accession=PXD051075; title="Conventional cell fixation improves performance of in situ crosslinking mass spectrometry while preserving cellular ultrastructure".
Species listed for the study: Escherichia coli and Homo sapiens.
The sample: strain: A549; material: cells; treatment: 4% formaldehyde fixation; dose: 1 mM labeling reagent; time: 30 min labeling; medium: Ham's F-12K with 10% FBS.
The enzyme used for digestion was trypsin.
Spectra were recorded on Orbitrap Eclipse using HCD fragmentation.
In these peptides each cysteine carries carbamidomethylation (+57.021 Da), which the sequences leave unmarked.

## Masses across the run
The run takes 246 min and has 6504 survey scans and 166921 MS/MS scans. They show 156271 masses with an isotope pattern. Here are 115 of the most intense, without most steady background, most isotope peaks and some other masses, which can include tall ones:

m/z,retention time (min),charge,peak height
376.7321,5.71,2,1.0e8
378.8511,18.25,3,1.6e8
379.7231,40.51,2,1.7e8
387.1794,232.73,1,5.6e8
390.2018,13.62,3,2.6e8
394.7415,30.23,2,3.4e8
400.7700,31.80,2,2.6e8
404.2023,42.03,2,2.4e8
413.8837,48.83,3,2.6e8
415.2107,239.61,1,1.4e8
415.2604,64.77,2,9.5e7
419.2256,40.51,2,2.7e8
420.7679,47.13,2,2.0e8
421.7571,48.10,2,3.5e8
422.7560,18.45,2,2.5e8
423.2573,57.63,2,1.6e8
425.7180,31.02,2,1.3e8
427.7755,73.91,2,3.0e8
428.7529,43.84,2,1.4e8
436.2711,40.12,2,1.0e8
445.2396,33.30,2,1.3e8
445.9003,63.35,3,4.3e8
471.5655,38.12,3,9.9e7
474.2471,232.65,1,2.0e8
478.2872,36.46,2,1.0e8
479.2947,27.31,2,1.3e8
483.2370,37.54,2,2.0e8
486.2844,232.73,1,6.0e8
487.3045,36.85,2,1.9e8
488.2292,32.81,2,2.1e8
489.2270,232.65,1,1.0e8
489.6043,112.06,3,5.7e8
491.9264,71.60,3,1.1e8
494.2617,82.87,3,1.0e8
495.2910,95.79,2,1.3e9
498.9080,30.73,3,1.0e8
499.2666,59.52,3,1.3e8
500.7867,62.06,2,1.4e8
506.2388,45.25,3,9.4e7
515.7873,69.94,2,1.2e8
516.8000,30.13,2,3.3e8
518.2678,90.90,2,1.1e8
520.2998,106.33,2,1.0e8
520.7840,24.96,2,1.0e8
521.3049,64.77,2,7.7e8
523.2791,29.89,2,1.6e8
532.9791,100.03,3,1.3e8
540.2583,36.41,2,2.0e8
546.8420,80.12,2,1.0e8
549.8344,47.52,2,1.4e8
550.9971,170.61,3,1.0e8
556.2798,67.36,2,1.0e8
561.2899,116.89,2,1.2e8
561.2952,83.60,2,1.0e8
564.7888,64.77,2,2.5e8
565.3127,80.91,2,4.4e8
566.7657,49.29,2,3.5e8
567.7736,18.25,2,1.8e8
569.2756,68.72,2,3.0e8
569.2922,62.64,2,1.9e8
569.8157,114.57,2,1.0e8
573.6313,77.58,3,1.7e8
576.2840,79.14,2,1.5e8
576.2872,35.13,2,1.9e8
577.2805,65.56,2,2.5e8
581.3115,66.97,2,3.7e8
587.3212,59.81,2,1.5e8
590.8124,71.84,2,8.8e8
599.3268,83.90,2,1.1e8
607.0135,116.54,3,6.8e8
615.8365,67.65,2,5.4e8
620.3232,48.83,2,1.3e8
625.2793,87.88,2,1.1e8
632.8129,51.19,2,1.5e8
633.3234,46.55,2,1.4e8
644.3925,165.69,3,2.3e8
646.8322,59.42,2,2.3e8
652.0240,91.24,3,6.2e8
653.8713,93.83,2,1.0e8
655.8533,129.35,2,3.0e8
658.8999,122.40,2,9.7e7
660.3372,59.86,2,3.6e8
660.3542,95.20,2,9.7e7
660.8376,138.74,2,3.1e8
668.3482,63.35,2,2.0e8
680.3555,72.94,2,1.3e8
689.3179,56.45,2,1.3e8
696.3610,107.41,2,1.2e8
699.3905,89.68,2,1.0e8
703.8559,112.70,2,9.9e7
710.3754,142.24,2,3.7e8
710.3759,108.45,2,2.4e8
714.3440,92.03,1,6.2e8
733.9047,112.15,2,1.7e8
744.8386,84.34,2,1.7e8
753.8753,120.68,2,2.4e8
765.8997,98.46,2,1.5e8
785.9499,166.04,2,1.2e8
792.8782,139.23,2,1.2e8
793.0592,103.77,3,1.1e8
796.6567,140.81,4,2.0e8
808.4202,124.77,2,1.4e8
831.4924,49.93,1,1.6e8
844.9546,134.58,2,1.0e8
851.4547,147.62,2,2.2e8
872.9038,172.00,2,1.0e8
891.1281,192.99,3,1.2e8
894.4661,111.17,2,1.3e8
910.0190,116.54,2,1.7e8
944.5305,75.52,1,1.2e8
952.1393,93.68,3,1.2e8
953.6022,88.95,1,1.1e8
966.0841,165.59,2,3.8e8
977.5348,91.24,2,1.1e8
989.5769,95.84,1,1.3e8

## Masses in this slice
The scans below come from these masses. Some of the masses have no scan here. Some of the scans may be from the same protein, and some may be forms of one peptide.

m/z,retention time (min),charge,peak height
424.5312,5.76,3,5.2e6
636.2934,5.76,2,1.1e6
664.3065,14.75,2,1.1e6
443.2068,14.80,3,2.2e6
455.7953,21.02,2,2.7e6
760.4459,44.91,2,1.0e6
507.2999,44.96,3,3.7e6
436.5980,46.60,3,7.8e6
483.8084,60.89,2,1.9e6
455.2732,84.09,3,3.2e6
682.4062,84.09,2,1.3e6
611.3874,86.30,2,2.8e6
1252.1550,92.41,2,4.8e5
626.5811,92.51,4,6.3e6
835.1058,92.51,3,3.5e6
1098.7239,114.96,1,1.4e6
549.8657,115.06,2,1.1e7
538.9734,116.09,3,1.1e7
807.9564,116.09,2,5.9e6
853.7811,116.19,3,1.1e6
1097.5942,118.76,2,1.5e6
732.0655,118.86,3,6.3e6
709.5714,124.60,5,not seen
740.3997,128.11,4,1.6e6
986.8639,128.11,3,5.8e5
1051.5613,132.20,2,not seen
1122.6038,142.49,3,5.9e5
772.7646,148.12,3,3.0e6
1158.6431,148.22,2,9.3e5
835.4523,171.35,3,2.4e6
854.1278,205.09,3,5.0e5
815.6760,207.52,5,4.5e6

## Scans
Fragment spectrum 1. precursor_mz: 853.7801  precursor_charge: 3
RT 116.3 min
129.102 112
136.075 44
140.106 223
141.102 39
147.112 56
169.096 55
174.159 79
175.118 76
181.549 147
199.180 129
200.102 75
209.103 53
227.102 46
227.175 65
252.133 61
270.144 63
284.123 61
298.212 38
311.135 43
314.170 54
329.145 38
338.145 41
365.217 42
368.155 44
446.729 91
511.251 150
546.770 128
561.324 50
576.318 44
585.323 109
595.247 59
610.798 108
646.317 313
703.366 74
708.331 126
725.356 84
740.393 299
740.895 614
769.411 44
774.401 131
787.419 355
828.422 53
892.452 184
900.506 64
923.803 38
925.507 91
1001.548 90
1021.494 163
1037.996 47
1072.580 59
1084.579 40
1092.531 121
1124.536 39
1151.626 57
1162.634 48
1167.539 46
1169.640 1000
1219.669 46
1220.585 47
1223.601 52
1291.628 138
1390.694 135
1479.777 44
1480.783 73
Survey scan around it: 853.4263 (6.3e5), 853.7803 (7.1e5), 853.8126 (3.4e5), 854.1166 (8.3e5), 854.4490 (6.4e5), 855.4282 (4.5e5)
Best hit: AHEEQLK(prop)EAQAVPATLPELEATK, probability 90%
Source protein: Plectin (PLEC, Q15149)
Peak assignments: 129.10 = y1-H2O, 141.10 = int(PA-CO), 147.11 = y1, 169.10 = int(PA), 200.10 = int(AQ), 209.10 = b2, 227.10 = int(PE), 252.13 = int(PAT-H2O), 270.14 = int(PAT), 298.21 = int(LK(prop)), 311.14 = int(EAQ-H2O), 314.17 = int(K(prop)E), 329.15 = int(EAQ), 338.15 = b3, 446.73 = b7++, 511.25 = b8++, 546.77 = b9++, 561.32 = y5, 576.32 = y11-H2O++, 585.32 = y11++, 595.25 = b5, 610.80 = b10++, 646.32 = b11++, 708.33 = b6, 769.41 = y7-H2O, 787.42 = y7, 892.45 = b7, 900.51 = y8, 1001.55 = y9, 1021.49 = b8, 1072.58 = y10, 1092.53 = b9, 1151.63 = y11-H2O, 1169.64 = y11, 1220.59 = b10, 1291.63 = b11, 1390.69 = b12

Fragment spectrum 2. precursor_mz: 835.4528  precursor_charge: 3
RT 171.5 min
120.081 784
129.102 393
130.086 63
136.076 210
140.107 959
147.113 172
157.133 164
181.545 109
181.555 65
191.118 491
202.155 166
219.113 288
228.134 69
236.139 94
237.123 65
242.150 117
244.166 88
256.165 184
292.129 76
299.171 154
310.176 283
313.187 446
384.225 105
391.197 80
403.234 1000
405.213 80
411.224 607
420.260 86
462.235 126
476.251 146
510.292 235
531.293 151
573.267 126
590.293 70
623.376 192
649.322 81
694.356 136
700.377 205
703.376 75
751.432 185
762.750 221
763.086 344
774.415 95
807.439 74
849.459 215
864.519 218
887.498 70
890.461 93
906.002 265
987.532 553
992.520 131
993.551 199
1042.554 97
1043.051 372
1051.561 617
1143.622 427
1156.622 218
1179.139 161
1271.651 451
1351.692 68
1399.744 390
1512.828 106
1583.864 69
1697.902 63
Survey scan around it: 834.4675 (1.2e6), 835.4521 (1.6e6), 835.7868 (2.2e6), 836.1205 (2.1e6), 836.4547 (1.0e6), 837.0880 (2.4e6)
Best hit: FAK(prop)QYINAIKDYELQLVTYK, probability 90%
Source protein: Plectin (PLEC, Q15149)
Peak assignments: 120.08 = immonium F, 129.10 = y1-H2O, 130.09 = y1-NH3, 136.08 = immonium Y, 147.11 = y1, 191.12 = a2, 219.11 = b2, 228.13 = int(IN), 242.15 = int(LQ), 256.17 = int(AK(prop)), 292.13 = int(QY), 299.17 = int(INA), 310.18 = y2, 313.19 = int(K(prop)Q), 384.23 = int(AK(prop)Q), 391.20 = int(YIN), 403.23 = b3, 405.21 = int(QYI), 411.22 = y3, 462.24 = int(YINA), 476.25 = int(K(prop)QY), 510.29 = y4, 531.29 = b4, 623.38 = y5, 694.36 = b5, 700.38 = y11++, 751.43 = y6, 762.75 = y18+++, 763.09 = y18+++ 13C, 807.44 = b6, 849.46 = y14++, 864.52 = y7, 906.00 = y15++, 987.53 = y16++, 992.52 = b8, 1042.55 = y17-H2O++, 1043.05 = y17-NH3++, 1051.56 = y17++, 1143.62 = y18++, 1156.62 = y9, 1179.14 = y19++, 1271.65 = y10, 1399.74 = y11, 1512.83 = y12, 1583.86 = y13, 1697.90 = y14

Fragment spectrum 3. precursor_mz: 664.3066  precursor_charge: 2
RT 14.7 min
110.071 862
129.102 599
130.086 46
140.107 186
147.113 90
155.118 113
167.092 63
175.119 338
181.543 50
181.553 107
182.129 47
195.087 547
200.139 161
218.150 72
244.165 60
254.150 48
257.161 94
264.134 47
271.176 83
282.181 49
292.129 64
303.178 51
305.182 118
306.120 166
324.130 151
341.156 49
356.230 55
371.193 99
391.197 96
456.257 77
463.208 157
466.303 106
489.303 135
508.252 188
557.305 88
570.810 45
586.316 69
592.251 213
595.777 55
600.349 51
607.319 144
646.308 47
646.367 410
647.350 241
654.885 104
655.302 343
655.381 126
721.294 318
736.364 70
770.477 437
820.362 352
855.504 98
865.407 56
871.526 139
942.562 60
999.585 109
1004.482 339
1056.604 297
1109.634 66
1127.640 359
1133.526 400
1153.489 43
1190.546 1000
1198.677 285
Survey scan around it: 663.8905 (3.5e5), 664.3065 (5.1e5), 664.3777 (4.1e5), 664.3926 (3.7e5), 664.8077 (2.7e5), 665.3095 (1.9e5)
Best hit: HGEK(prop)VEECQR, probability 90%
Source protein: Plectin (PLEC, Q15149)
Peak assignments: 110.07 = immonium H, 167.09 = a2, 175.12 = y1, 195.09 = b2, 303.18 = y2, 306.12 = b3-H2O, 324.13 = b3, 371.19 = int(GEK(prop)), 463.21 = y3, 508.25 = b4, 592.25 = y4, 595.78 = y9++, 607.32 = b5, 655.30 = prec-H2O++, 721.29 = y5, 736.36 = b6, 820.36 = y6, 865.41 = b7, 1004.48 = y7, 1133.53 = y8, 1153.49 = b9, 1190.55 = y9

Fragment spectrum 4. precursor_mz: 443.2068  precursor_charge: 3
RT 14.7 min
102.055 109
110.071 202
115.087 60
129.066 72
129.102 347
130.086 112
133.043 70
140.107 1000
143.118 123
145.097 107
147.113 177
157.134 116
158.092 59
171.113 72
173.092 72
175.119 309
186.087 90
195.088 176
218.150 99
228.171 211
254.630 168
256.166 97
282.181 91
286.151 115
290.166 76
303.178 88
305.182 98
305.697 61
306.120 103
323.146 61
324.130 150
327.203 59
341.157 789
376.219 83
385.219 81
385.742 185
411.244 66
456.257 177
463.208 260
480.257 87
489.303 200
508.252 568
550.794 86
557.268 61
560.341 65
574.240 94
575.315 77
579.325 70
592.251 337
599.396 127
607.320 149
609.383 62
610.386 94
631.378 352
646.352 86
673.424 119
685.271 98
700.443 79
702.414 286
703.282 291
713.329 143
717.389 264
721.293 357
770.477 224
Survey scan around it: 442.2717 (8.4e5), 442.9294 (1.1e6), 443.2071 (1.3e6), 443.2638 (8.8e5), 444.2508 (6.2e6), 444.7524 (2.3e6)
The same neutral mass as scan 3, in a different charge state and at about the same time. Shared peaks include that scan's b3, b4, b5, y1, y2, y3, y4 and y5.
Best hit: HGEK(prop)VEECQR, probability 90%
Source protein: Plectin (PLEC, Q15149)
Peak assignments: 102.06 = immonium E, 110.07 = immonium H, 133.04 = immonium C(cam), 158.09 = y1-NH3, 175.12 = y1, 195.09 = b2, 254.63 = b4++, 286.15 = y2-NH3, 303.18 = y2, 306.12 = b3-H2O, 324.13 = b3, 463.21 = y3, 480.26 = a4, 508.25 = b4, 574.24 = y4-H2O, 579.33 = a5, 592.25 = y4, 607.32 = b5, 703.28 = y5-H2O, 721.29 = y5

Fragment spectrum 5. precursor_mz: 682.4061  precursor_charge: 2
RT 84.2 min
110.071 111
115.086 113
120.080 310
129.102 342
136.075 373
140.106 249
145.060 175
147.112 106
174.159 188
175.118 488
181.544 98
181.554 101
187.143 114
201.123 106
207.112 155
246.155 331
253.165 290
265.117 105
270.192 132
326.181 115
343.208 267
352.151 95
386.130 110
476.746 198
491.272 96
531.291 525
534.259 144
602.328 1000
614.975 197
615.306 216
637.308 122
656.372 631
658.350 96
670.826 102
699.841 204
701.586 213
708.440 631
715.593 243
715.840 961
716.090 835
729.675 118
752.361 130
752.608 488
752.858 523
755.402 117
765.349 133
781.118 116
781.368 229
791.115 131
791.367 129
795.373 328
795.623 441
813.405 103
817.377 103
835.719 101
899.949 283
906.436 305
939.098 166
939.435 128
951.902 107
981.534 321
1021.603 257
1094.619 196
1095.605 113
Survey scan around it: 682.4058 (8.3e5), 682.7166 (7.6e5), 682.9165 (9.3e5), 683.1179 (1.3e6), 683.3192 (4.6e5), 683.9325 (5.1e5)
Best hit: LRLPLDK(prop)EPAR, probability 90%
Source protein: Plectin (PLEC, Q15149)
Peak assignments: 175.12 = y1, 246.16 = y2, 253.17 = b2-NH3, 270.19 = b2, 326.18 = y3-NH3, 343.21 = y3, 491.27 = y8++, 656.37 = y5, 708.44 = b6, 981.53 = y8, 1021.60 = b8, 1094.62 = y9

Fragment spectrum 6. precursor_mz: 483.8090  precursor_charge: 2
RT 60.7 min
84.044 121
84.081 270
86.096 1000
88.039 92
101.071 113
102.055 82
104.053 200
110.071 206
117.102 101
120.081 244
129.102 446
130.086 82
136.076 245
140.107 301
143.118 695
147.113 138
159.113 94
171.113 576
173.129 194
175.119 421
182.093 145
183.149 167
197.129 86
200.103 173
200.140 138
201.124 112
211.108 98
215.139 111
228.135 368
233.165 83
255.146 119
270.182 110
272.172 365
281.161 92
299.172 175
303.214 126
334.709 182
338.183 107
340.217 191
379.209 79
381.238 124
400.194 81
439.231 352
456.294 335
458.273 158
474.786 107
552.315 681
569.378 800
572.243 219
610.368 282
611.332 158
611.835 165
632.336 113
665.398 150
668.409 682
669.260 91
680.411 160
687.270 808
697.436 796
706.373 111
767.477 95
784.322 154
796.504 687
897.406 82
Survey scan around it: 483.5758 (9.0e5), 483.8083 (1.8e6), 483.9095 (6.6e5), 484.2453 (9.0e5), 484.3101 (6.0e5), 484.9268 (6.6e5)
Best hit: AVVQLK(prop)PR, probability 90%
Source protein: Plectin (PLEC, Q15149)
Peak assignments: 84.04 = immonium Q-NH3, 86.10 = immonium L/I, 101.07 = immonium Q, 143.12 = a2, 171.11 = b2, 175.12 = y1, 255.15 = y2-NH3, 270.18 = b3, 272.17 = y2, 456.29 = y3, 569.38 = y4, 680.41 = y5-NH3, 697.44 = y5, 796.50 = y6

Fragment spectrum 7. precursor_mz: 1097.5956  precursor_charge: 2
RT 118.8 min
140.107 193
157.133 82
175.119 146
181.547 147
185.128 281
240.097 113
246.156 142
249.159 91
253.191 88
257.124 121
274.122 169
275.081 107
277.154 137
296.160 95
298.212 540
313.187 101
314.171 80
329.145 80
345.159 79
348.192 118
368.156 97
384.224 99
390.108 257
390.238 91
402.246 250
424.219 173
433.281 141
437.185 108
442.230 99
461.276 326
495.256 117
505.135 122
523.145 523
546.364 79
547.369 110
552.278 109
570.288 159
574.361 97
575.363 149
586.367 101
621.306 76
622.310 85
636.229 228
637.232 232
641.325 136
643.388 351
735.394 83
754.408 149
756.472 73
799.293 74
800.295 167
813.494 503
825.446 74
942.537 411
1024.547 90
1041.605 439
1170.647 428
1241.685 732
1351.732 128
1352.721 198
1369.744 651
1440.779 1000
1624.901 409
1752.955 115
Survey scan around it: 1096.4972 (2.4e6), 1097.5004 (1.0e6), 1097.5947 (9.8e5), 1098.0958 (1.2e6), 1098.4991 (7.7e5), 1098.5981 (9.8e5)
Best hit: IAEQQK(prop)AQAEVEGLGK(prop)GVAR, probability 90%
Source protein: Plectin (PLEC, Q15149)
Peak assignments: 157.13 = a2, 175.12 = y1, 185.13 = b2, 246.16 = y2, 257.12 = int(QQ), 296.16 = b3-H2O, 313.19 = int(QK(prop)), 314.17 = b3, 329.15 = int(AEQ), 384.22 = int(QK(prop)A), 402.25 = y4, 424.22 = b4-H2O, 442.23 = b4, 552.28 = b5-H2O, 570.29 = b5, 586.37 = y5, 643.39 = y6, 754.41 = b6, 756.47 = y7, 813.49 = y8, 825.45 = b7, 942.54 = y9, 1024.55 = b9, 1041.61 = y10, 1170.65 = y11, 1241.69 = y12, 1351.73 = y13-H2O, 1352.72 = y13-NH3, 1369.74 = y13, 1440.78 = y14, 1624.90 = y15, 1752.96 = y16

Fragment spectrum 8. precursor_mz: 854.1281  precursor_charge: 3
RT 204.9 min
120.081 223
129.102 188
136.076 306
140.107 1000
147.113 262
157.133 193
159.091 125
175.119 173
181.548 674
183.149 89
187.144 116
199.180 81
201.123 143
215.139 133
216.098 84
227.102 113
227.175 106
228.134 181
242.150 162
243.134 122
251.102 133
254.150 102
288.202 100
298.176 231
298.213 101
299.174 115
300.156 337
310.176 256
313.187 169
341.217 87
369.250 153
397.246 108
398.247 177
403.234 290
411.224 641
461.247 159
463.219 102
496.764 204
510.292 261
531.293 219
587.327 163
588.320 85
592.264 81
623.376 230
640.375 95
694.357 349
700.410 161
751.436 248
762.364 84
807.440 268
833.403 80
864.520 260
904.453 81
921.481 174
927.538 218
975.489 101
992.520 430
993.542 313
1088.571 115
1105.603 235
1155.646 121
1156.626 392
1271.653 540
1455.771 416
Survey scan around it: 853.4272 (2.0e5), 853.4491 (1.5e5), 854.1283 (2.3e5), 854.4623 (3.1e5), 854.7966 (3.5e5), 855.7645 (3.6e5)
Against scan 2, the neutral mass is about 56.03 Da heavier. Shared peaks include that scan's y2, y3, y4, y5, y6, y7, y9 and y10. Shifted by that mass: scan 2's y11 to 1455.77.
Best hit: FAK(prop)QYINAIK(prop)DYELQLVTYK, probability 75%; alternatively anything else, probability 25%
Source protein: Plectin (PLEC, Q15149), if the peptide is right
Peak assignments: 120.08 = immonium F, 129.10 = y1-H2O, 136.08 = immonium Y, 147.11 = y1, 201.12 = int(VT), 215.14 = int(EL-CO), 228.13 = int(IN), 242.15 = int(LQ), 243.13 = int(EL), 298.21 = int(IK(prop)), 299.17 = int(INA), 300.16 = int(K(prop)D), 310.18 = y2, 313.19 = int(K(prop)Q), 341.22 = int(QLV), 369.25 = int(AIK(prop)), 403.23 = b3, 411.22 = y3, 461.25 = b7++, 463.22 = int(K(prop)DY), 496.76 = b8++, 510.29 = y4, 531.29 = b4, 592.26 = int(K(prop)DYE), 623.38 = y5, 694.36 = b5, 751.44 = y6, 807.44 = b6, 864.52 = y7, 904.45 = b7-NH3, 921.48 = b7, 975.49 = b8-NH3, 992.52 = b8, 1088.57 = b9-NH3, 1105.60 = b9, 1156.63 = y9, 1271.65 = y10, 1455.77 = y11

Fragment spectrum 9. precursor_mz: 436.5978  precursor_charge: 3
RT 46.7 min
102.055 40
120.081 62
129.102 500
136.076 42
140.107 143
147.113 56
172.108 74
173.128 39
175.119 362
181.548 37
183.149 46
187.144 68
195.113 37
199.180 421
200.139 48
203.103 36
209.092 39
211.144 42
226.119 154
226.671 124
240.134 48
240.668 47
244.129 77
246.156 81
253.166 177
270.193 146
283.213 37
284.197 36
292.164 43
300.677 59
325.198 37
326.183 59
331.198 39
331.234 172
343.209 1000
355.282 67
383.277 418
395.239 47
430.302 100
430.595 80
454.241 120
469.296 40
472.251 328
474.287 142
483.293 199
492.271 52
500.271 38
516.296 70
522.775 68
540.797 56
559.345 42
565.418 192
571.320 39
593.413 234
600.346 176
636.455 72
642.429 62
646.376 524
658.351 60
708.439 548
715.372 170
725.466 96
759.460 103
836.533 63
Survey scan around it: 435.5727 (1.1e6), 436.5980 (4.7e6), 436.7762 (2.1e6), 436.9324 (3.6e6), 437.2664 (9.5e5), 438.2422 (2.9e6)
Compared with scan 5, this peptide measures about 56.03 Da lighter. The peaks in common include scan 5's b2, b6, y1, y2 and y3. Moved by the same mass: scan 5's y5 to 600.35.
Best hit: LRLPLDKEPAR, probability 99%
Source protein: Plectin (PLEC, Q15149)
Peak assignments: 102.06 = immonium E, 172.11 = y3++, 175.12 = y1, 183.15 = int(LP-CO), 211.14 = int(LP), 240.67 = b4++, 244.13 = int(DK), 246.16 = y2, 253.17 = b2-NH3, 270.19 = b2, 292.16 = y5-NH3++, 300.68 = y5++, 325.20 = y3-H2O, 326.18 = y3-NH3, 343.21 = y3, 355.28 = a3, 383.28 = b3, 430.60 = prec-H2O+++, 454.24 = y4-H2O, 472.25 = y4, 474.29 = b8-H2O++, 483.29 = b8++, 565.42 = a5, 593.41 = b5, 600.35 = y5, 708.44 = b6, 715.37 = y6, 836.53 = b7

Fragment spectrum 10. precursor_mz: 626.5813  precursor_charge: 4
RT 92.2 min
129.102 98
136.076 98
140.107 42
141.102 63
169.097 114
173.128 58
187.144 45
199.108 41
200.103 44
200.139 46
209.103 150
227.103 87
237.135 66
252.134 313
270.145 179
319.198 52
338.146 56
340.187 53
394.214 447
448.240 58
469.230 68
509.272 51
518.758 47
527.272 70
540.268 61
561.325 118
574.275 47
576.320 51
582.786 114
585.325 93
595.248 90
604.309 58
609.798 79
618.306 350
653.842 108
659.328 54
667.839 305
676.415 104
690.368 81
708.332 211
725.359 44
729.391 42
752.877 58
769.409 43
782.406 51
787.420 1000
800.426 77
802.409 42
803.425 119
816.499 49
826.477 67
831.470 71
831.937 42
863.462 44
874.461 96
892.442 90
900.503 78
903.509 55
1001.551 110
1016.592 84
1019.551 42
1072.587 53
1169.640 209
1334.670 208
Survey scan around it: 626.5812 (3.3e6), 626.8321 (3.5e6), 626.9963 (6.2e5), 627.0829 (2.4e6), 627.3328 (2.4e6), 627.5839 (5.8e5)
Relative to scan 1, the neutral mass is about 56.02 Da lighter. Recurring here: scan 1's b6, y5, y7, y8, y9, y10, y11 and y11++. Shifted by that mass, divided by the ion's charge: scan 1's b9++ to 518.76, b10++ to 582.79, b11++ to 618.31, b12 to 1334.67.
Best hit: AHEEQLKEAQAVPATLPELEATK, probability 99%
Source protein: Plectin (PLEC, Q15149)
Peak assignments: 129.10 = y1-H2O, 141.10 = int(PA-CO), 169.10 = int(PA), 199.11 = int(PE-CO), 200.10 = int(AQ), 209.10 = b2, 227.10 = int(PE), 252.13 = int(PAT-H2O), 270.15 = int(PAT), 319.20 = y3, 338.15 = b3, 340.19 = int(LPE), 394.21 = y7++, 448.24 = y4, 469.23 = int(PELE), 518.76 = b9++, 540.27 = int(PELEA), 561.33 = y5, 574.28 = b10-NH3++, 576.32 = y11-H2O++, 582.79 = b10++, 585.33 = y11++, 595.25 = b5, 618.31 = b11++, 659.33 = b12-NH3++, 667.84 = b12++, 690.37 = y6, 708.33 = b6, 769.41 = y7-H2O, 787.42 = y7, 802.41 = b15++, 900.50 = y8, 1001.55 = y9, 1072.59 = y10, 1169.64 = y11, 1334.67 = b12

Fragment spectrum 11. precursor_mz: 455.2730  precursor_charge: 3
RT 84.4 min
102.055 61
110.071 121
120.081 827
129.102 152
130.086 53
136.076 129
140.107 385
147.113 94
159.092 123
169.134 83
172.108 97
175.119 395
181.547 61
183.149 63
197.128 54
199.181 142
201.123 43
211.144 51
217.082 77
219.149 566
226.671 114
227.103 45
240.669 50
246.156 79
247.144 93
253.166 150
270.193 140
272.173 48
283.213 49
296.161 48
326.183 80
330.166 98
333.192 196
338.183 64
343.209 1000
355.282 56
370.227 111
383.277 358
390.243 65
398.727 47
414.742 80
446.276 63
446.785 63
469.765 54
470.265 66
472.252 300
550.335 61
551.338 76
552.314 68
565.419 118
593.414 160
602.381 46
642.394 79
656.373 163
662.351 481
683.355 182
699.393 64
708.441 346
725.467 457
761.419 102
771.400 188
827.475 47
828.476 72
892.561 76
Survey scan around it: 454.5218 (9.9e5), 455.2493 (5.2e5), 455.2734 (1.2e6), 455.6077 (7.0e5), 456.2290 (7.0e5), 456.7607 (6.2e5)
Same neutral mass as scan 5, at another charge and at about the same time. The peaks in common include scan 5's b2, b6, y1, y2, y3 and y5.
Best hit: LRLPLDK(prop)EPAR, probability 90%
Source protein: Plectin (PLEC, Q15149)
Peak assignments: 102.06 = immonium E, 172.11 = y3++, 175.12 = y1, 240.67 = b4++, 246.16 = y2, 253.17 = b2-NH3, 270.19 = b2, 326.18 = y3-NH3, 343.21 = y3, 355.28 = a3, 383.28 = b3, 446.79 = b7++, 472.25 = y4, 565.42 = a5, 593.41 = b5, 656.37 = y5, 708.44 = b6, 771.40 = y6, 892.56 = b7

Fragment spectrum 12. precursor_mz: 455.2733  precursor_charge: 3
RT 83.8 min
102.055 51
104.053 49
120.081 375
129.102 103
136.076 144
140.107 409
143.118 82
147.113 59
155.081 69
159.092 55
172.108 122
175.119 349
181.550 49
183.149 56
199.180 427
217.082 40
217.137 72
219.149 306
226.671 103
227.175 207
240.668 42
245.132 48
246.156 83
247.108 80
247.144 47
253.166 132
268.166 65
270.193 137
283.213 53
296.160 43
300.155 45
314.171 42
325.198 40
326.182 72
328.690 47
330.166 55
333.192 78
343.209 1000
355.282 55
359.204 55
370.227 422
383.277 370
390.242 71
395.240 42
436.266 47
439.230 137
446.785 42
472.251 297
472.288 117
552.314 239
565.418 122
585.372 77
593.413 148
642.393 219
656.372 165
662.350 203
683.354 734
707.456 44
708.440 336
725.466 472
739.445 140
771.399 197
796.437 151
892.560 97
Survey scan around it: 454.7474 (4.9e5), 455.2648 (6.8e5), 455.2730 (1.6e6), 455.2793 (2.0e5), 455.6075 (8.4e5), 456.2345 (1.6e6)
The same neutral mass as scan 5, in a different charge state and at about the same time. Recurring here: scan 5's b2, b6, y1, y2, y3 and y5.
Best hit: LRLPLDK(prop)EPAR, probability 90%
Source protein: Plectin (PLEC, Q15149)
Peak assignments: 102.06 = immonium E, 172.11 = y3++, 175.12 = y1, 240.67 = b4++, 246.16 = y2, 253.17 = b2-NH3, 270.19 = b2, 325.20 = y3-H2O, 326.18 = y3-NH3, 328.69 = y5++, 343.21 = y3, 355.28 = a3, 383.28 = b3, 446.79 = b7++, 472.25 = y4, 565.42 = a5, 593.41 = b5, 656.37 = y5, 708.44 = b6, 771.40 = y6, 892.56 = b7

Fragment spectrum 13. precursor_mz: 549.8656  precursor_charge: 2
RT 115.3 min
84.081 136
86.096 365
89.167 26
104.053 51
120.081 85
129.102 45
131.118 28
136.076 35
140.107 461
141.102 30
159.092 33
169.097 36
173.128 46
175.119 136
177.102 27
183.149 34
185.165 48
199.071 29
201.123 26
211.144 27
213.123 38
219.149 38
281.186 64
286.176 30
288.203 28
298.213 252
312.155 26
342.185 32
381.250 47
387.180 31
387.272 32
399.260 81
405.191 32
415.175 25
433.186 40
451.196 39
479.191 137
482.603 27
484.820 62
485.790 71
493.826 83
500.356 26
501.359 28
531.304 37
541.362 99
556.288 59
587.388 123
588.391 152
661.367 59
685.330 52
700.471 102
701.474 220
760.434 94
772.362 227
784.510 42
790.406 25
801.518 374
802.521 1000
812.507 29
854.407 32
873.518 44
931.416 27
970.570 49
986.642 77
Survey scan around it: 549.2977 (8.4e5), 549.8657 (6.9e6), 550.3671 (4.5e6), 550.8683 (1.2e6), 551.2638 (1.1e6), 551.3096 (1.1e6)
Best hit: LK(prop)TISLVIR, probability 90%
Source protein: Plectin (PLEC, Q15149)
Peak assignments: 86.10 = immonium L/I, 175.12 = y1, 281.19 = b2-NH3, 288.20 = y2, 298.21 = b2, 381.25 = b3-H2O, 387.27 = y3, 399.26 = b3, 500.36 = y4, 587.39 = y5, 700.47 = y6, 801.52 = y7

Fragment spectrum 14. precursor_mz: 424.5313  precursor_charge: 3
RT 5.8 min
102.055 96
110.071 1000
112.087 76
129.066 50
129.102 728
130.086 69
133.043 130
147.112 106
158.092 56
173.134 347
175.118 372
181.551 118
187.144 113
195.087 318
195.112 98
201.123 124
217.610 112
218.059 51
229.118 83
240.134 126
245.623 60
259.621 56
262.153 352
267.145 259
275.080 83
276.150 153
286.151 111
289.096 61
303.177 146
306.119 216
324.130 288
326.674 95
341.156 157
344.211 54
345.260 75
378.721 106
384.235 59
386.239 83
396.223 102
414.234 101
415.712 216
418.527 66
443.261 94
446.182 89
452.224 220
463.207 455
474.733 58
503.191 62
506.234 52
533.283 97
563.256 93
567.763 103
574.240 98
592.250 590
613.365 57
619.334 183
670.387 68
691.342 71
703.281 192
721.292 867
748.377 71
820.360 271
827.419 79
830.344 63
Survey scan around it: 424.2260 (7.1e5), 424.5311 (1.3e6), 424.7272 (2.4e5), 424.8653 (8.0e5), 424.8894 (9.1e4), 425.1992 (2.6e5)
Relative to scan 4, this peptide measures about 56.03 Da lighter. The peaks in common include that scan's b2, b3, y1, y2, y3, y4 and y5. Moved by the same mass: scan 4's b4 to 452.22.
Best hit: HGEKVEECQR, probability 99%
Source protein: Plectin (PLEC, Q15149)
Peak assignments: 102.06 = immonium E, 110.07 = immonium H, 112.09 = immonium R-NH3, 133.04 = immonium C(cam), 158.09 = y1-NH3, 175.12 = y1, 195.09 = b2, 201.12 = int(VE-CO), 217.61 = b4-H2O++, 229.12 = int(VE), 267.15 = b5-H2O++, 276.15 = b5++, 286.15 = y2-NH3, 289.10 = int(CQ), 303.18 = y2, 306.12 = b3-H2O, 324.13 = b3, 414.23 = int(GEKV), 418.53 = prec-H2O+++, 446.18 = y3-NH3, 452.22 = b4, 463.21 = y3, 474.73 = y7++, 533.28 = b5-H2O, 567.76 = y9++, 574.24 = y4-H2O, 592.25 = y4, 703.28 = y5-H2O, 721.29 = y5, 820.36 = y6

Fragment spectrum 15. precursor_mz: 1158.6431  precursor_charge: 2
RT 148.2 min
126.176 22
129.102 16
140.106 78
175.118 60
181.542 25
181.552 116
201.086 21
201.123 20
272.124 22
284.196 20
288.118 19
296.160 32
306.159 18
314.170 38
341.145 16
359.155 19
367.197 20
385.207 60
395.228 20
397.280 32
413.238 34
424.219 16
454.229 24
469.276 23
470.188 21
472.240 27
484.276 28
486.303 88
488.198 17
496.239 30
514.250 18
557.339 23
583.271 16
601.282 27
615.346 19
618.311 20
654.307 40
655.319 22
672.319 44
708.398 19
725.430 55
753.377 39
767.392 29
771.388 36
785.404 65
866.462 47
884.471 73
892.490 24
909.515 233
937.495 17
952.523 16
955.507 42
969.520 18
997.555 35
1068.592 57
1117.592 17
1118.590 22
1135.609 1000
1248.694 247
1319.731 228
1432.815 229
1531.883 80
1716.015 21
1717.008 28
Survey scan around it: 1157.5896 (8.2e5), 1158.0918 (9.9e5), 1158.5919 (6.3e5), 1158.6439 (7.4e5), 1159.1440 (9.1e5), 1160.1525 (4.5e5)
Best hit: LSAEAEK(prop)VLALPEPSPAAPTLR, probability 90%
Source protein: Plectin (PLEC, Q15149)
Peak assignments: 175.12 = y1, 201.09 = int(AE), 201.12 = b2, 272.12 = int(AEA), 284.20 = int(K(prop)V), 288.12 = int(SAE), 296.16 = int(EK(prop)-H2O), 314.17 = int(EK(prop)), 359.16 = int(SAEA), 367.20 = int(AEK(prop)-H2O), 385.21 = int(AEK(prop)), 395.23 = int(EK(prop)V-H2O), 397.28 = int(K(prop)VL), 413.24 = int(EK(prop)V), 424.22 = int(PSPAA), 454.23 = b5-H2O, 469.28 = y4-NH3, 472.24 = b5, 484.28 = int(AEK(prop)V), 486.30 = y4, 514.25 = int(EAEK(prop)), 557.34 = y5, 583.27 = b6-H2O, 601.28 = b6, 708.40 = y7-NH3, 725.43 = y7, 767.39 = b7-H2O, 785.40 = b7, 866.46 = b8-H2O, 884.47 = b8, 892.49 = y9-NH3, 909.52 = y9, 997.56 = b9, 1068.59 = b10, 1117.59 = y11-H2O, 1118.59 = y11-NH3, 1135.61 = y11, 1248.69 = y12, 1319.73 = y13, 1432.82 = y14, 1531.88 = y15, 1716.02 = y16, 1717.01 = y16 13C

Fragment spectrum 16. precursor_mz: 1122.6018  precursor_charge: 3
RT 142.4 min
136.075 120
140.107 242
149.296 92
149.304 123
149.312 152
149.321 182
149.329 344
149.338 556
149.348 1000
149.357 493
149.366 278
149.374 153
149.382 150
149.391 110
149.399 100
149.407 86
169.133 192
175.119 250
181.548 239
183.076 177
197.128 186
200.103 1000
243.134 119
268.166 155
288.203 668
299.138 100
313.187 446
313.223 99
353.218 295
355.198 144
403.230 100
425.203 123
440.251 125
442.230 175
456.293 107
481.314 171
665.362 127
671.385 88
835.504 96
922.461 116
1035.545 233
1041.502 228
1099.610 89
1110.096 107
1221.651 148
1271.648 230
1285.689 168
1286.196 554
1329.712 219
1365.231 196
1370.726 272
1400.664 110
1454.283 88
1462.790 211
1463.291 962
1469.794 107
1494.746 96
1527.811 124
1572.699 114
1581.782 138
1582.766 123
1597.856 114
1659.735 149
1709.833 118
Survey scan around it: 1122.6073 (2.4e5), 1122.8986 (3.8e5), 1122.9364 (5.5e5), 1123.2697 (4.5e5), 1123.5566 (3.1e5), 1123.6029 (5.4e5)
Best hit: AQLEPVASPAK(prop)KPK(prop)VQSGSESVIQEYVDLR, probability 15%; alternatively AQLEPVASPAKK(prop)PK(prop)VQSGSESVIQEYVDLR, probability 10%; alternatively AQLEPVASPAK(prop)K(prop)PKVQSGSESVIQEYVDLR, probability 10%; alternatively anything else, probability 65%
The fragments leave the site open.
Source protein: Plectin (PLEC, Q15149), if the peptide is right
Peak assignments, taking the likeliest candidate: 136.08 = immonium Y, 175.12 = y1, 183.08 = b2-NH3, 200.10 = b2, 268.17 = int(PVA), 288.20 = y2, 313.19 = b3, 353.22 = int(PAK(prop)), 355.20 = int(PVAS), 403.23 = y3, 425.20 = b4-NH3, 440.25 = int(SPAK(prop)), 442.23 = b4, 481.31 = int(PAK(prop)K), 665.36 = y5, 922.46 = y7, 1035.55 = y8, 1221.65 = y10, 1285.69 = y22++, 1454.28 = y26-NH3++, 1462.79 = y26++, 1494.75 = y13, 1581.78 = y14, 1709.83 = y15

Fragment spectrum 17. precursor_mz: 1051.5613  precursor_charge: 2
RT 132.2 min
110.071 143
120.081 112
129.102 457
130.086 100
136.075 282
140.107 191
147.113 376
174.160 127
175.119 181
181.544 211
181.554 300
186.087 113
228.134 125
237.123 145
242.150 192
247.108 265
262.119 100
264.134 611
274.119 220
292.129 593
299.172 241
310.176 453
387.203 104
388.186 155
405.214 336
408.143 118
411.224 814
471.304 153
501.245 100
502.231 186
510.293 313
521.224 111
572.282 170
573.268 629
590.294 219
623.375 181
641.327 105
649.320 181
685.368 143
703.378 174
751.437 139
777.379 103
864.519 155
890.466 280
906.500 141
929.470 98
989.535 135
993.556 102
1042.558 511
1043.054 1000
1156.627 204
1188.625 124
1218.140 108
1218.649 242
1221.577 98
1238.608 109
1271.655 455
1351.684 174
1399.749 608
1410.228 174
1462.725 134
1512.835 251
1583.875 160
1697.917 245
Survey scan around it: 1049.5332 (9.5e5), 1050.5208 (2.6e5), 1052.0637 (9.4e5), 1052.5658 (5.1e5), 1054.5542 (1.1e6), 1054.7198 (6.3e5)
Relative to scan 2, the neutral mass is about 402.23 Da lighter. Shared peaks include that scan's y6, y7, y9, y10, y11, y12, y13 and y14. Moved by the same mass: that scan's b5 to 292.13 (b2 here), b6 to 405.21 (b3 here), b8 to 590.29 (b5 here).
Best hit: QYINAIKDYELQLVTYK, probability 99%
Source protein: Plectin (PLEC, Q15149)
Peak assignments: 129.10 = y1-H2O, 130.09 = y1-NH3, 136.08 = immonium Y, 147.11 = y1, 186.09 = int(NA), 228.13 = int(IN), 242.15 = int(LQ), 264.13 = a2, 274.12 = b2-H2O, 292.13 = b2, 299.17 = int(INA), 310.18 = y2, 387.20 = b3-H2O, 388.19 = b3-NH3, 405.21 = b3, 408.14 = int(DYE), 411.22 = y3, 501.25 = b4-H2O, 502.23 = b4-NH3, 510.29 = y4, 521.22 = int(DYEL), 572.28 = b5-H2O, 573.27 = b5-NH3, 590.29 = b5, 623.38 = y5, 685.37 = b6-H2O, 703.38 = b6, 751.44 = y6, 864.52 = y7, 929.47 = b8-NH3, 993.56 = y8, 1042.56 = prec-H2O++, 1043.05 = prec-NH3++, 1156.63 = y9, 1221.58 = b10-NH3, 1238.61 = b10, 1271.66 = y10, 1351.68 = b11, 1399.75 = y11, 1462.73 = b12-NH3, 1512.84 = y12, 1583.88 = y13, 1697.92 = y14

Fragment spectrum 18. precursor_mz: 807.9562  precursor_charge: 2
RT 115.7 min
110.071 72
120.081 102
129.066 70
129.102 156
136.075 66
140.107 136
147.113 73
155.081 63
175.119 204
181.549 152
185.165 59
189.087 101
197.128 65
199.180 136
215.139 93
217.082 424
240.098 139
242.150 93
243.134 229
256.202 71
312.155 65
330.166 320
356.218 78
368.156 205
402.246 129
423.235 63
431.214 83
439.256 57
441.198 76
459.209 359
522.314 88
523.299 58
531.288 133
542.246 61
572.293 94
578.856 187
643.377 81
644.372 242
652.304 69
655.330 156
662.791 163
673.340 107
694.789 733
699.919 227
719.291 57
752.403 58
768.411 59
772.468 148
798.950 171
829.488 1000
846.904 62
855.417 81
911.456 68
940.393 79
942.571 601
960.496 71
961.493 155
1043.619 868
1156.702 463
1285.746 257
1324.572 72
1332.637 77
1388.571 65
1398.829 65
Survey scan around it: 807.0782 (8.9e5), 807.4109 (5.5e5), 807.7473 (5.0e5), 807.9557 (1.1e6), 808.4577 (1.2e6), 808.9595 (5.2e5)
Best hit: SELELTLGKLEQVR, probability 99%
Source protein: Plectin (PLEC, Q15149)
Peak assignments: 175.12 = y1, 189.09 = a2, 197.13 = int(LT-H2O), 215.14 = int(LT), 217.08 = b2, 243.13 = int(EL), 312.16 = b3-H2O, 330.17 = b3, 356.22 = int(LEL), 402.25 = y3, 431.21 = a4, 441.20 = b4-H2O, 459.21 = b4, 522.31 = y9++, 531.29 = y4, 572.29 = b5, 578.86 = y10++, 643.38 = y11++, 644.37 = y5, 655.33 = b6-H2O, 673.34 = b6, 699.92 = y12++, 768.41 = b7-H2O, 772.47 = y6, 798.95 = prec-H2O++, 829.49 = y7, 942.57 = y8, 1043.62 = y9, 1156.70 = y10, 1285.75 = y11, 1398.83 = y12

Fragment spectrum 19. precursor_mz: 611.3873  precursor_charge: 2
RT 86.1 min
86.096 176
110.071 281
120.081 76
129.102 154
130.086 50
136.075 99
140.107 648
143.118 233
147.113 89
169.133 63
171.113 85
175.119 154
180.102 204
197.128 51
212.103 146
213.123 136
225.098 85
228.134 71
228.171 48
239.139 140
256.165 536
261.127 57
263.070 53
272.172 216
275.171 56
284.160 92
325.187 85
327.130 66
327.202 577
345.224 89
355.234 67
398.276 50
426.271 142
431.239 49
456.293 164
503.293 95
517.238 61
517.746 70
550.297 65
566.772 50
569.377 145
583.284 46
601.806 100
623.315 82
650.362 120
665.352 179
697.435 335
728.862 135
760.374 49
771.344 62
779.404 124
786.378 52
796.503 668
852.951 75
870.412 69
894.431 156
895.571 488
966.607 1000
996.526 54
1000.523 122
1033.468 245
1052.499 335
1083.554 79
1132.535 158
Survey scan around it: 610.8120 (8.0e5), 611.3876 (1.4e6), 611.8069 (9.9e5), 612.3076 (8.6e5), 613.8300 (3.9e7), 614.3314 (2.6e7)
Relative to scan 6, this peptide measures about 255.16 Da heavier. The peaks in common include that scan's y1, y2, y3, y4, y5 and y6. Moved by the same mass: scan 6's b2 to 426.27 (b4 here).
Best hit: AK(prop)AVVQLK(prop)PR, probability 90%
Source protein: Plectin (PLEC, Q15149)
Peak assignments: 86.10 = immonium L/I, 143.12 = int(AV-CO), 171.11 = int(AV), 175.12 = y1, 228.13 = int(VQ), 228.17 = a2, 239.14 = b2-NH3, 256.17 = b2, 272.17 = y2, 327.20 = b3, 355.23 = int(K(prop)AV), 398.28 = a4, 426.27 = b4, 456.29 = y3, 569.38 = y4, 697.44 = y5, 796.50 = y6, 895.57 = y7, 966.61 = y8

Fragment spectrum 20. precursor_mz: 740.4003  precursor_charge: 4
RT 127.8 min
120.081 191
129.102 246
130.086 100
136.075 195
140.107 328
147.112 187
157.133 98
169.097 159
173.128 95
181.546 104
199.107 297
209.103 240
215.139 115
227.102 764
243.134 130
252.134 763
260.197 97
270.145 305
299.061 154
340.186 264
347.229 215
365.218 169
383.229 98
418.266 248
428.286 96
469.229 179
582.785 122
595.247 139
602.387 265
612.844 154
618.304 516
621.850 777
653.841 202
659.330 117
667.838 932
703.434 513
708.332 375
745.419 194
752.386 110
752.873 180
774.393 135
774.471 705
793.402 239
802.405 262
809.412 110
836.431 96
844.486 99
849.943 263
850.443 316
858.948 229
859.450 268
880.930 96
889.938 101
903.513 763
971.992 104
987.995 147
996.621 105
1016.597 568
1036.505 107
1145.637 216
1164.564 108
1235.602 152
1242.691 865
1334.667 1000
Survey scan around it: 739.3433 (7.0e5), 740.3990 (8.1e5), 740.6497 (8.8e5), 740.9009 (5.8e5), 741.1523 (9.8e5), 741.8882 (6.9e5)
Against scan 1, this peptide measures about 399.25 Da heavier. Recurring here: that scan's b2, b5, b6 and y1.
Best hit: AHEEQLKEAQAVPATLPELEATK(prop)ASLK, probability 90%
Source protein: Plectin (PLEC, Q15149)
Peak assignments: 129.10 = y1-H2O, 130.09 = y1-NH3, 147.11 = y1, 169.10 = int(PA), 199.11 = int(PE-CO), 209.10 = b2, 215.14 = int(TL), 227.10 = int(PE), 243.13 = int(EL), 252.13 = int(PAT-H2O), 260.20 = y2, 270.15 = int(PAT), 340.19 = int(LPE), 347.23 = y3, 383.23 = int(PATL), 418.27 = y4, 469.23 = int(PELE), 582.79 = b10++, 595.25 = b5, 602.39 = y5, 612.84 = y11-H2O++, 618.30 = b11++, 621.85 = y11++, 659.33 = b12-NH3++, 667.84 = b12++, 703.43 = y6, 708.33 = b6, 774.47 = y7, 793.40 = b15-H2O++, 802.41 = b15++, 836.43 = b7, 849.94 = b16-H2O++, 850.44 = b16-NH3++, 858.95 = b16++, 859.45 = b16++ 13C, 903.51 = y8, 971.99 = b18++, 1016.60 = y9, 1036.51 = b9, 1145.64 = y10, 1164.56 = b10, 1235.60 = b11, 1242.69 = y11, 1334.67 = b12

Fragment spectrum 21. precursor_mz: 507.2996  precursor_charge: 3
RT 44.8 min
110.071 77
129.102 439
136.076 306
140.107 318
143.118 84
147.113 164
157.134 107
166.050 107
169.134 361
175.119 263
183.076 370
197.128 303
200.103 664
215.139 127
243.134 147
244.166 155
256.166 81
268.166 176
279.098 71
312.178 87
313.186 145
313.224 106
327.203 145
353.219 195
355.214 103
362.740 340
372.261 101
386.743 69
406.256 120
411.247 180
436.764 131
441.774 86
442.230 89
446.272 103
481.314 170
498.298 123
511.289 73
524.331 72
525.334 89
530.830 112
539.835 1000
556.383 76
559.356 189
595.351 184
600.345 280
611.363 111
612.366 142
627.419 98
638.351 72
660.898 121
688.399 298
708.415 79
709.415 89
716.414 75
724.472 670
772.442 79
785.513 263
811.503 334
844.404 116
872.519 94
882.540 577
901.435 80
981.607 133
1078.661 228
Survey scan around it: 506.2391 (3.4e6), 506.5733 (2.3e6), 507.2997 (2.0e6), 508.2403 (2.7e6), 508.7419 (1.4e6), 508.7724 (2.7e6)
Best hit: AQLEPVASPAK(prop)KPK, probability 85%; alternatively anything else, probability 15%
Source protein: Plectin (PLEC, Q15149)
Peak assignments: 129.10 = y1-H2O, 147.11 = y1, 169.13 = int(PV-CO), 183.08 = b2-NH3, 197.13 = int(PV), 200.10 = b2, 215.14 = int(LE-CO), 243.13 = int(LE), 244.17 = y2, 256.17 = int(AK(prop)), 268.17 = int(PVA), 313.19 = b3, 313.22 = int(K(prop)K), 353.22 = int(PAK(prop)), 362.74 = y6++, 372.26 = y3, 406.26 = y7++, 441.77 = y8++, 442.23 = b4, 481.31 = int(PAK(prop)K), 530.83 = y10-H2O++, 539.84 = y10++, 556.38 = y4, 595.35 = y11-H2O++, 627.42 = y5, 638.35 = b6, 660.90 = y12++, 716.41 = y13-NH3++, 724.47 = y6, 811.50 = y7, 882.54 = y8, 981.61 = y9, 1078.66 = y10

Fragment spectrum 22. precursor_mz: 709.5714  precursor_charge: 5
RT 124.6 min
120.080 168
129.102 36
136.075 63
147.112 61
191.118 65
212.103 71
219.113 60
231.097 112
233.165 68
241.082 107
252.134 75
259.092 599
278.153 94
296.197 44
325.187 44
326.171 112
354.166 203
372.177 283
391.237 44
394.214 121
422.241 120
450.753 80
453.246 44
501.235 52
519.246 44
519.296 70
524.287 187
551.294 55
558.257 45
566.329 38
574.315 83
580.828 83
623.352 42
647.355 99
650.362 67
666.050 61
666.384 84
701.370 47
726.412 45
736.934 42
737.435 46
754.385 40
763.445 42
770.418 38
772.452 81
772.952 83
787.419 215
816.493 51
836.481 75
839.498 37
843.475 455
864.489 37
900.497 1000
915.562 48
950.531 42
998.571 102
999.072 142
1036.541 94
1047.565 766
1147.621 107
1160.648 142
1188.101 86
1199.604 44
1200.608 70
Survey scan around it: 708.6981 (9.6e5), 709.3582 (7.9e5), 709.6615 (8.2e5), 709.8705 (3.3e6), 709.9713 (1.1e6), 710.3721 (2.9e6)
Against scan 10, this peptide measures about 1040.52 Da heavier. The peaks in common include that scan's y7, y7++ and y8. Shifted by that mass, divided by the ion's charge: scan 10's b12++ to 1188.10 (b22++ here).
Best hit: GTQGAEEVLRAHEEQLKEAQAVPATLPELEATK, probability 60%; alternatively anything else, probability 40%
Source protein: Plectin (PLEC, Q15149), if the peptide is right
Peak assignments: 129.10 = y1-H2O, 147.11 = y1, 394.21 = y7++, 450.75 = y8++, 787.42 = y7, 900.50 = y8, 1188.10 = b22++
Likely also present: EEIFGPVQQIMK/2 at m/z 709.87, with 259.09 = b2, 278.15 = y2, 372.18 = b3, 391.24 = y3, 519.25 = b4, 519.30 = y4, 647.36 = y5, 843.48 = y7, 1047.57 = y9, 1160.65 = y10

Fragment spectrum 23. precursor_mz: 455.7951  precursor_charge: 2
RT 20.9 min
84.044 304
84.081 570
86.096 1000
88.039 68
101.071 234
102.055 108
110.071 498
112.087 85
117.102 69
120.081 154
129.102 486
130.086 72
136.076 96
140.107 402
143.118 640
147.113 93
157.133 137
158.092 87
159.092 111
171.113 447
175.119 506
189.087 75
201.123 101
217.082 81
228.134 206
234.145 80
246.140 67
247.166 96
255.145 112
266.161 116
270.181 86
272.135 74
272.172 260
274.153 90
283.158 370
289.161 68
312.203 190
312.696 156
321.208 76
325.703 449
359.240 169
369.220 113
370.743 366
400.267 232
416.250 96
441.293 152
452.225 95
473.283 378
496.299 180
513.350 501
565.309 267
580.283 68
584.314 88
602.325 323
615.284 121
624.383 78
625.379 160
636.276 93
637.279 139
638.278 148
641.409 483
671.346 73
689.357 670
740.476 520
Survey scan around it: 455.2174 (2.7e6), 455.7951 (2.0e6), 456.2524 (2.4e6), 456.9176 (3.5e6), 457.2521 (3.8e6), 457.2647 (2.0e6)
Relative to scan 6, this peptide measures about 56.03 Da lighter. The peaks in common include scan 6's b2, b3, y1 and y2. Moved by the same mass: that scan's y3 to 400.27, y4 to 513.35, y5 to 641.41, y6 to 740.48.
Best hit: AVVQLKPR, probability 99%
Source protein: Plectin (PLEC, Q15149)
Peak assignments: 84.04 = immonium Q-NH3, 84.08 = immonium K-NH3, 86.10 = immonium L/I, 101.07 = immonium Q, 112.09 = immonium R-NH3, 143.12 = a2, 158.09 = y1-NH3, 171.11 = b2, 175.12 = y1, 255.15 = y2-NH3, 270.18 = b3, 272.17 = y2, 312.70 = y5-NH3++, 321.21 = y5++, 370.74 = y6++, 400.27 = y3, 513.35 = y4, 624.38 = y5-NH3, 641.41 = y5, 740.48 = y6

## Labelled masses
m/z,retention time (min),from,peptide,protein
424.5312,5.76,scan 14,HGEKVEECQR,PLEC
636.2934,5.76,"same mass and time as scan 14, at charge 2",HGEKVEECQR,PLEC
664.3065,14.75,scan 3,HGEK(prop)VEECQR,PLEC
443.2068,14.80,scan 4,HGEK(prop)VEECQR,PLEC
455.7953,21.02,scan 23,AVVQLKPR,PLEC
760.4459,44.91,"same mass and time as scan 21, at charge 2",AQLEPVASPAK(prop)KPK,PLEC
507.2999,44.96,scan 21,AQLEPVASPAK(prop)KPK,PLEC
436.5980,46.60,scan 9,LRLPLDKEPAR,PLEC
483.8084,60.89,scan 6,AVVQLK(prop)PR,PLEC
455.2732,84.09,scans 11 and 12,LRLPLDK(prop)EPAR,PLEC
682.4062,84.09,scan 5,LRLPLDK(prop)EPAR,PLEC
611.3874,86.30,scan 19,AK(prop)AVVQLK(prop)PR,PLEC
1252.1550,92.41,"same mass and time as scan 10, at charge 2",AHEEQLKEAQAVPATLPELEATK,PLEC
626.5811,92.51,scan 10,AHEEQLKEAQAVPATLPELEATK,PLEC
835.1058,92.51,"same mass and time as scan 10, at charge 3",AHEEQLKEAQAVPATLPELEATK,PLEC
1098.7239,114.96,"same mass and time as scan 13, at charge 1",LK(prop)TISLVIR,PLEC
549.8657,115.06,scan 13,LK(prop)TISLVIR,PLEC
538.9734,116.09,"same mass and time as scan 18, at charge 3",SELELTLGKLEQVR,PLEC
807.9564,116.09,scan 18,SELELTLGKLEQVR,PLEC
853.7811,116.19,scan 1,AHEEQLK(prop)EAQAVPATLPELEATK,PLEC
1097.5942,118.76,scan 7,IAEQQK(prop)AQAEVEGLGK(prop)GVAR,PLEC
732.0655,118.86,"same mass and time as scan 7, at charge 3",IAEQQK(prop)AQAEVEGLGK(prop)GVAR,PLEC
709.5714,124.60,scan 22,GTQGAEEVLRAHEEQLKEAQAVPATLPELEATK (uncertain),"PLEC, if the peptide is right"
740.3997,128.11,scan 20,AHEEQLKEAQAVPATLPELEATK(prop)ASLK,PLEC
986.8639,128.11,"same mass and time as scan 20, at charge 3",AHEEQLKEAQAVPATLPELEATK(prop)ASLK,PLEC
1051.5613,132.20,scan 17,QYINAIKDYELQLVTYK,PLEC
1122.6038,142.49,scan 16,AQLEPVASPAK(prop)KPK(prop)VQSGSESVIQEYVDLR (only a guess),"PLEC, if the peptide is right"
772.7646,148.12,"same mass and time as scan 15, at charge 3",LSAEAEK(prop)VLALPEPSPAAPTLR,PLEC
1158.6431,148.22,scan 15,LSAEAEK(prop)VLALPEPSPAAPTLR,PLEC
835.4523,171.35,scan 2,FAK(prop)QYINAIKDYELQLVTYK,PLEC
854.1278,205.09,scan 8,FAK(prop)QYINAIK(prop)DYELQLVTYK (uncertain),"PLEC, if the peptide is right"
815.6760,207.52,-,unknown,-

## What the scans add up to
- Scans 1, 2, 3, 4, 5, 6, 7, 9, 10, 11, 12, 13, 14, 15, 17, 18, 19, 20, 21 and 23: 13 peptides of Plectin (PLEC, Q15149). These scans cover residues 925-934, 1144-1154, 1160-1215, 1225-1233, 1244-1270 and 1398-1441 of its 4684 residues. Scans 8, 16 and 22 may belong here too.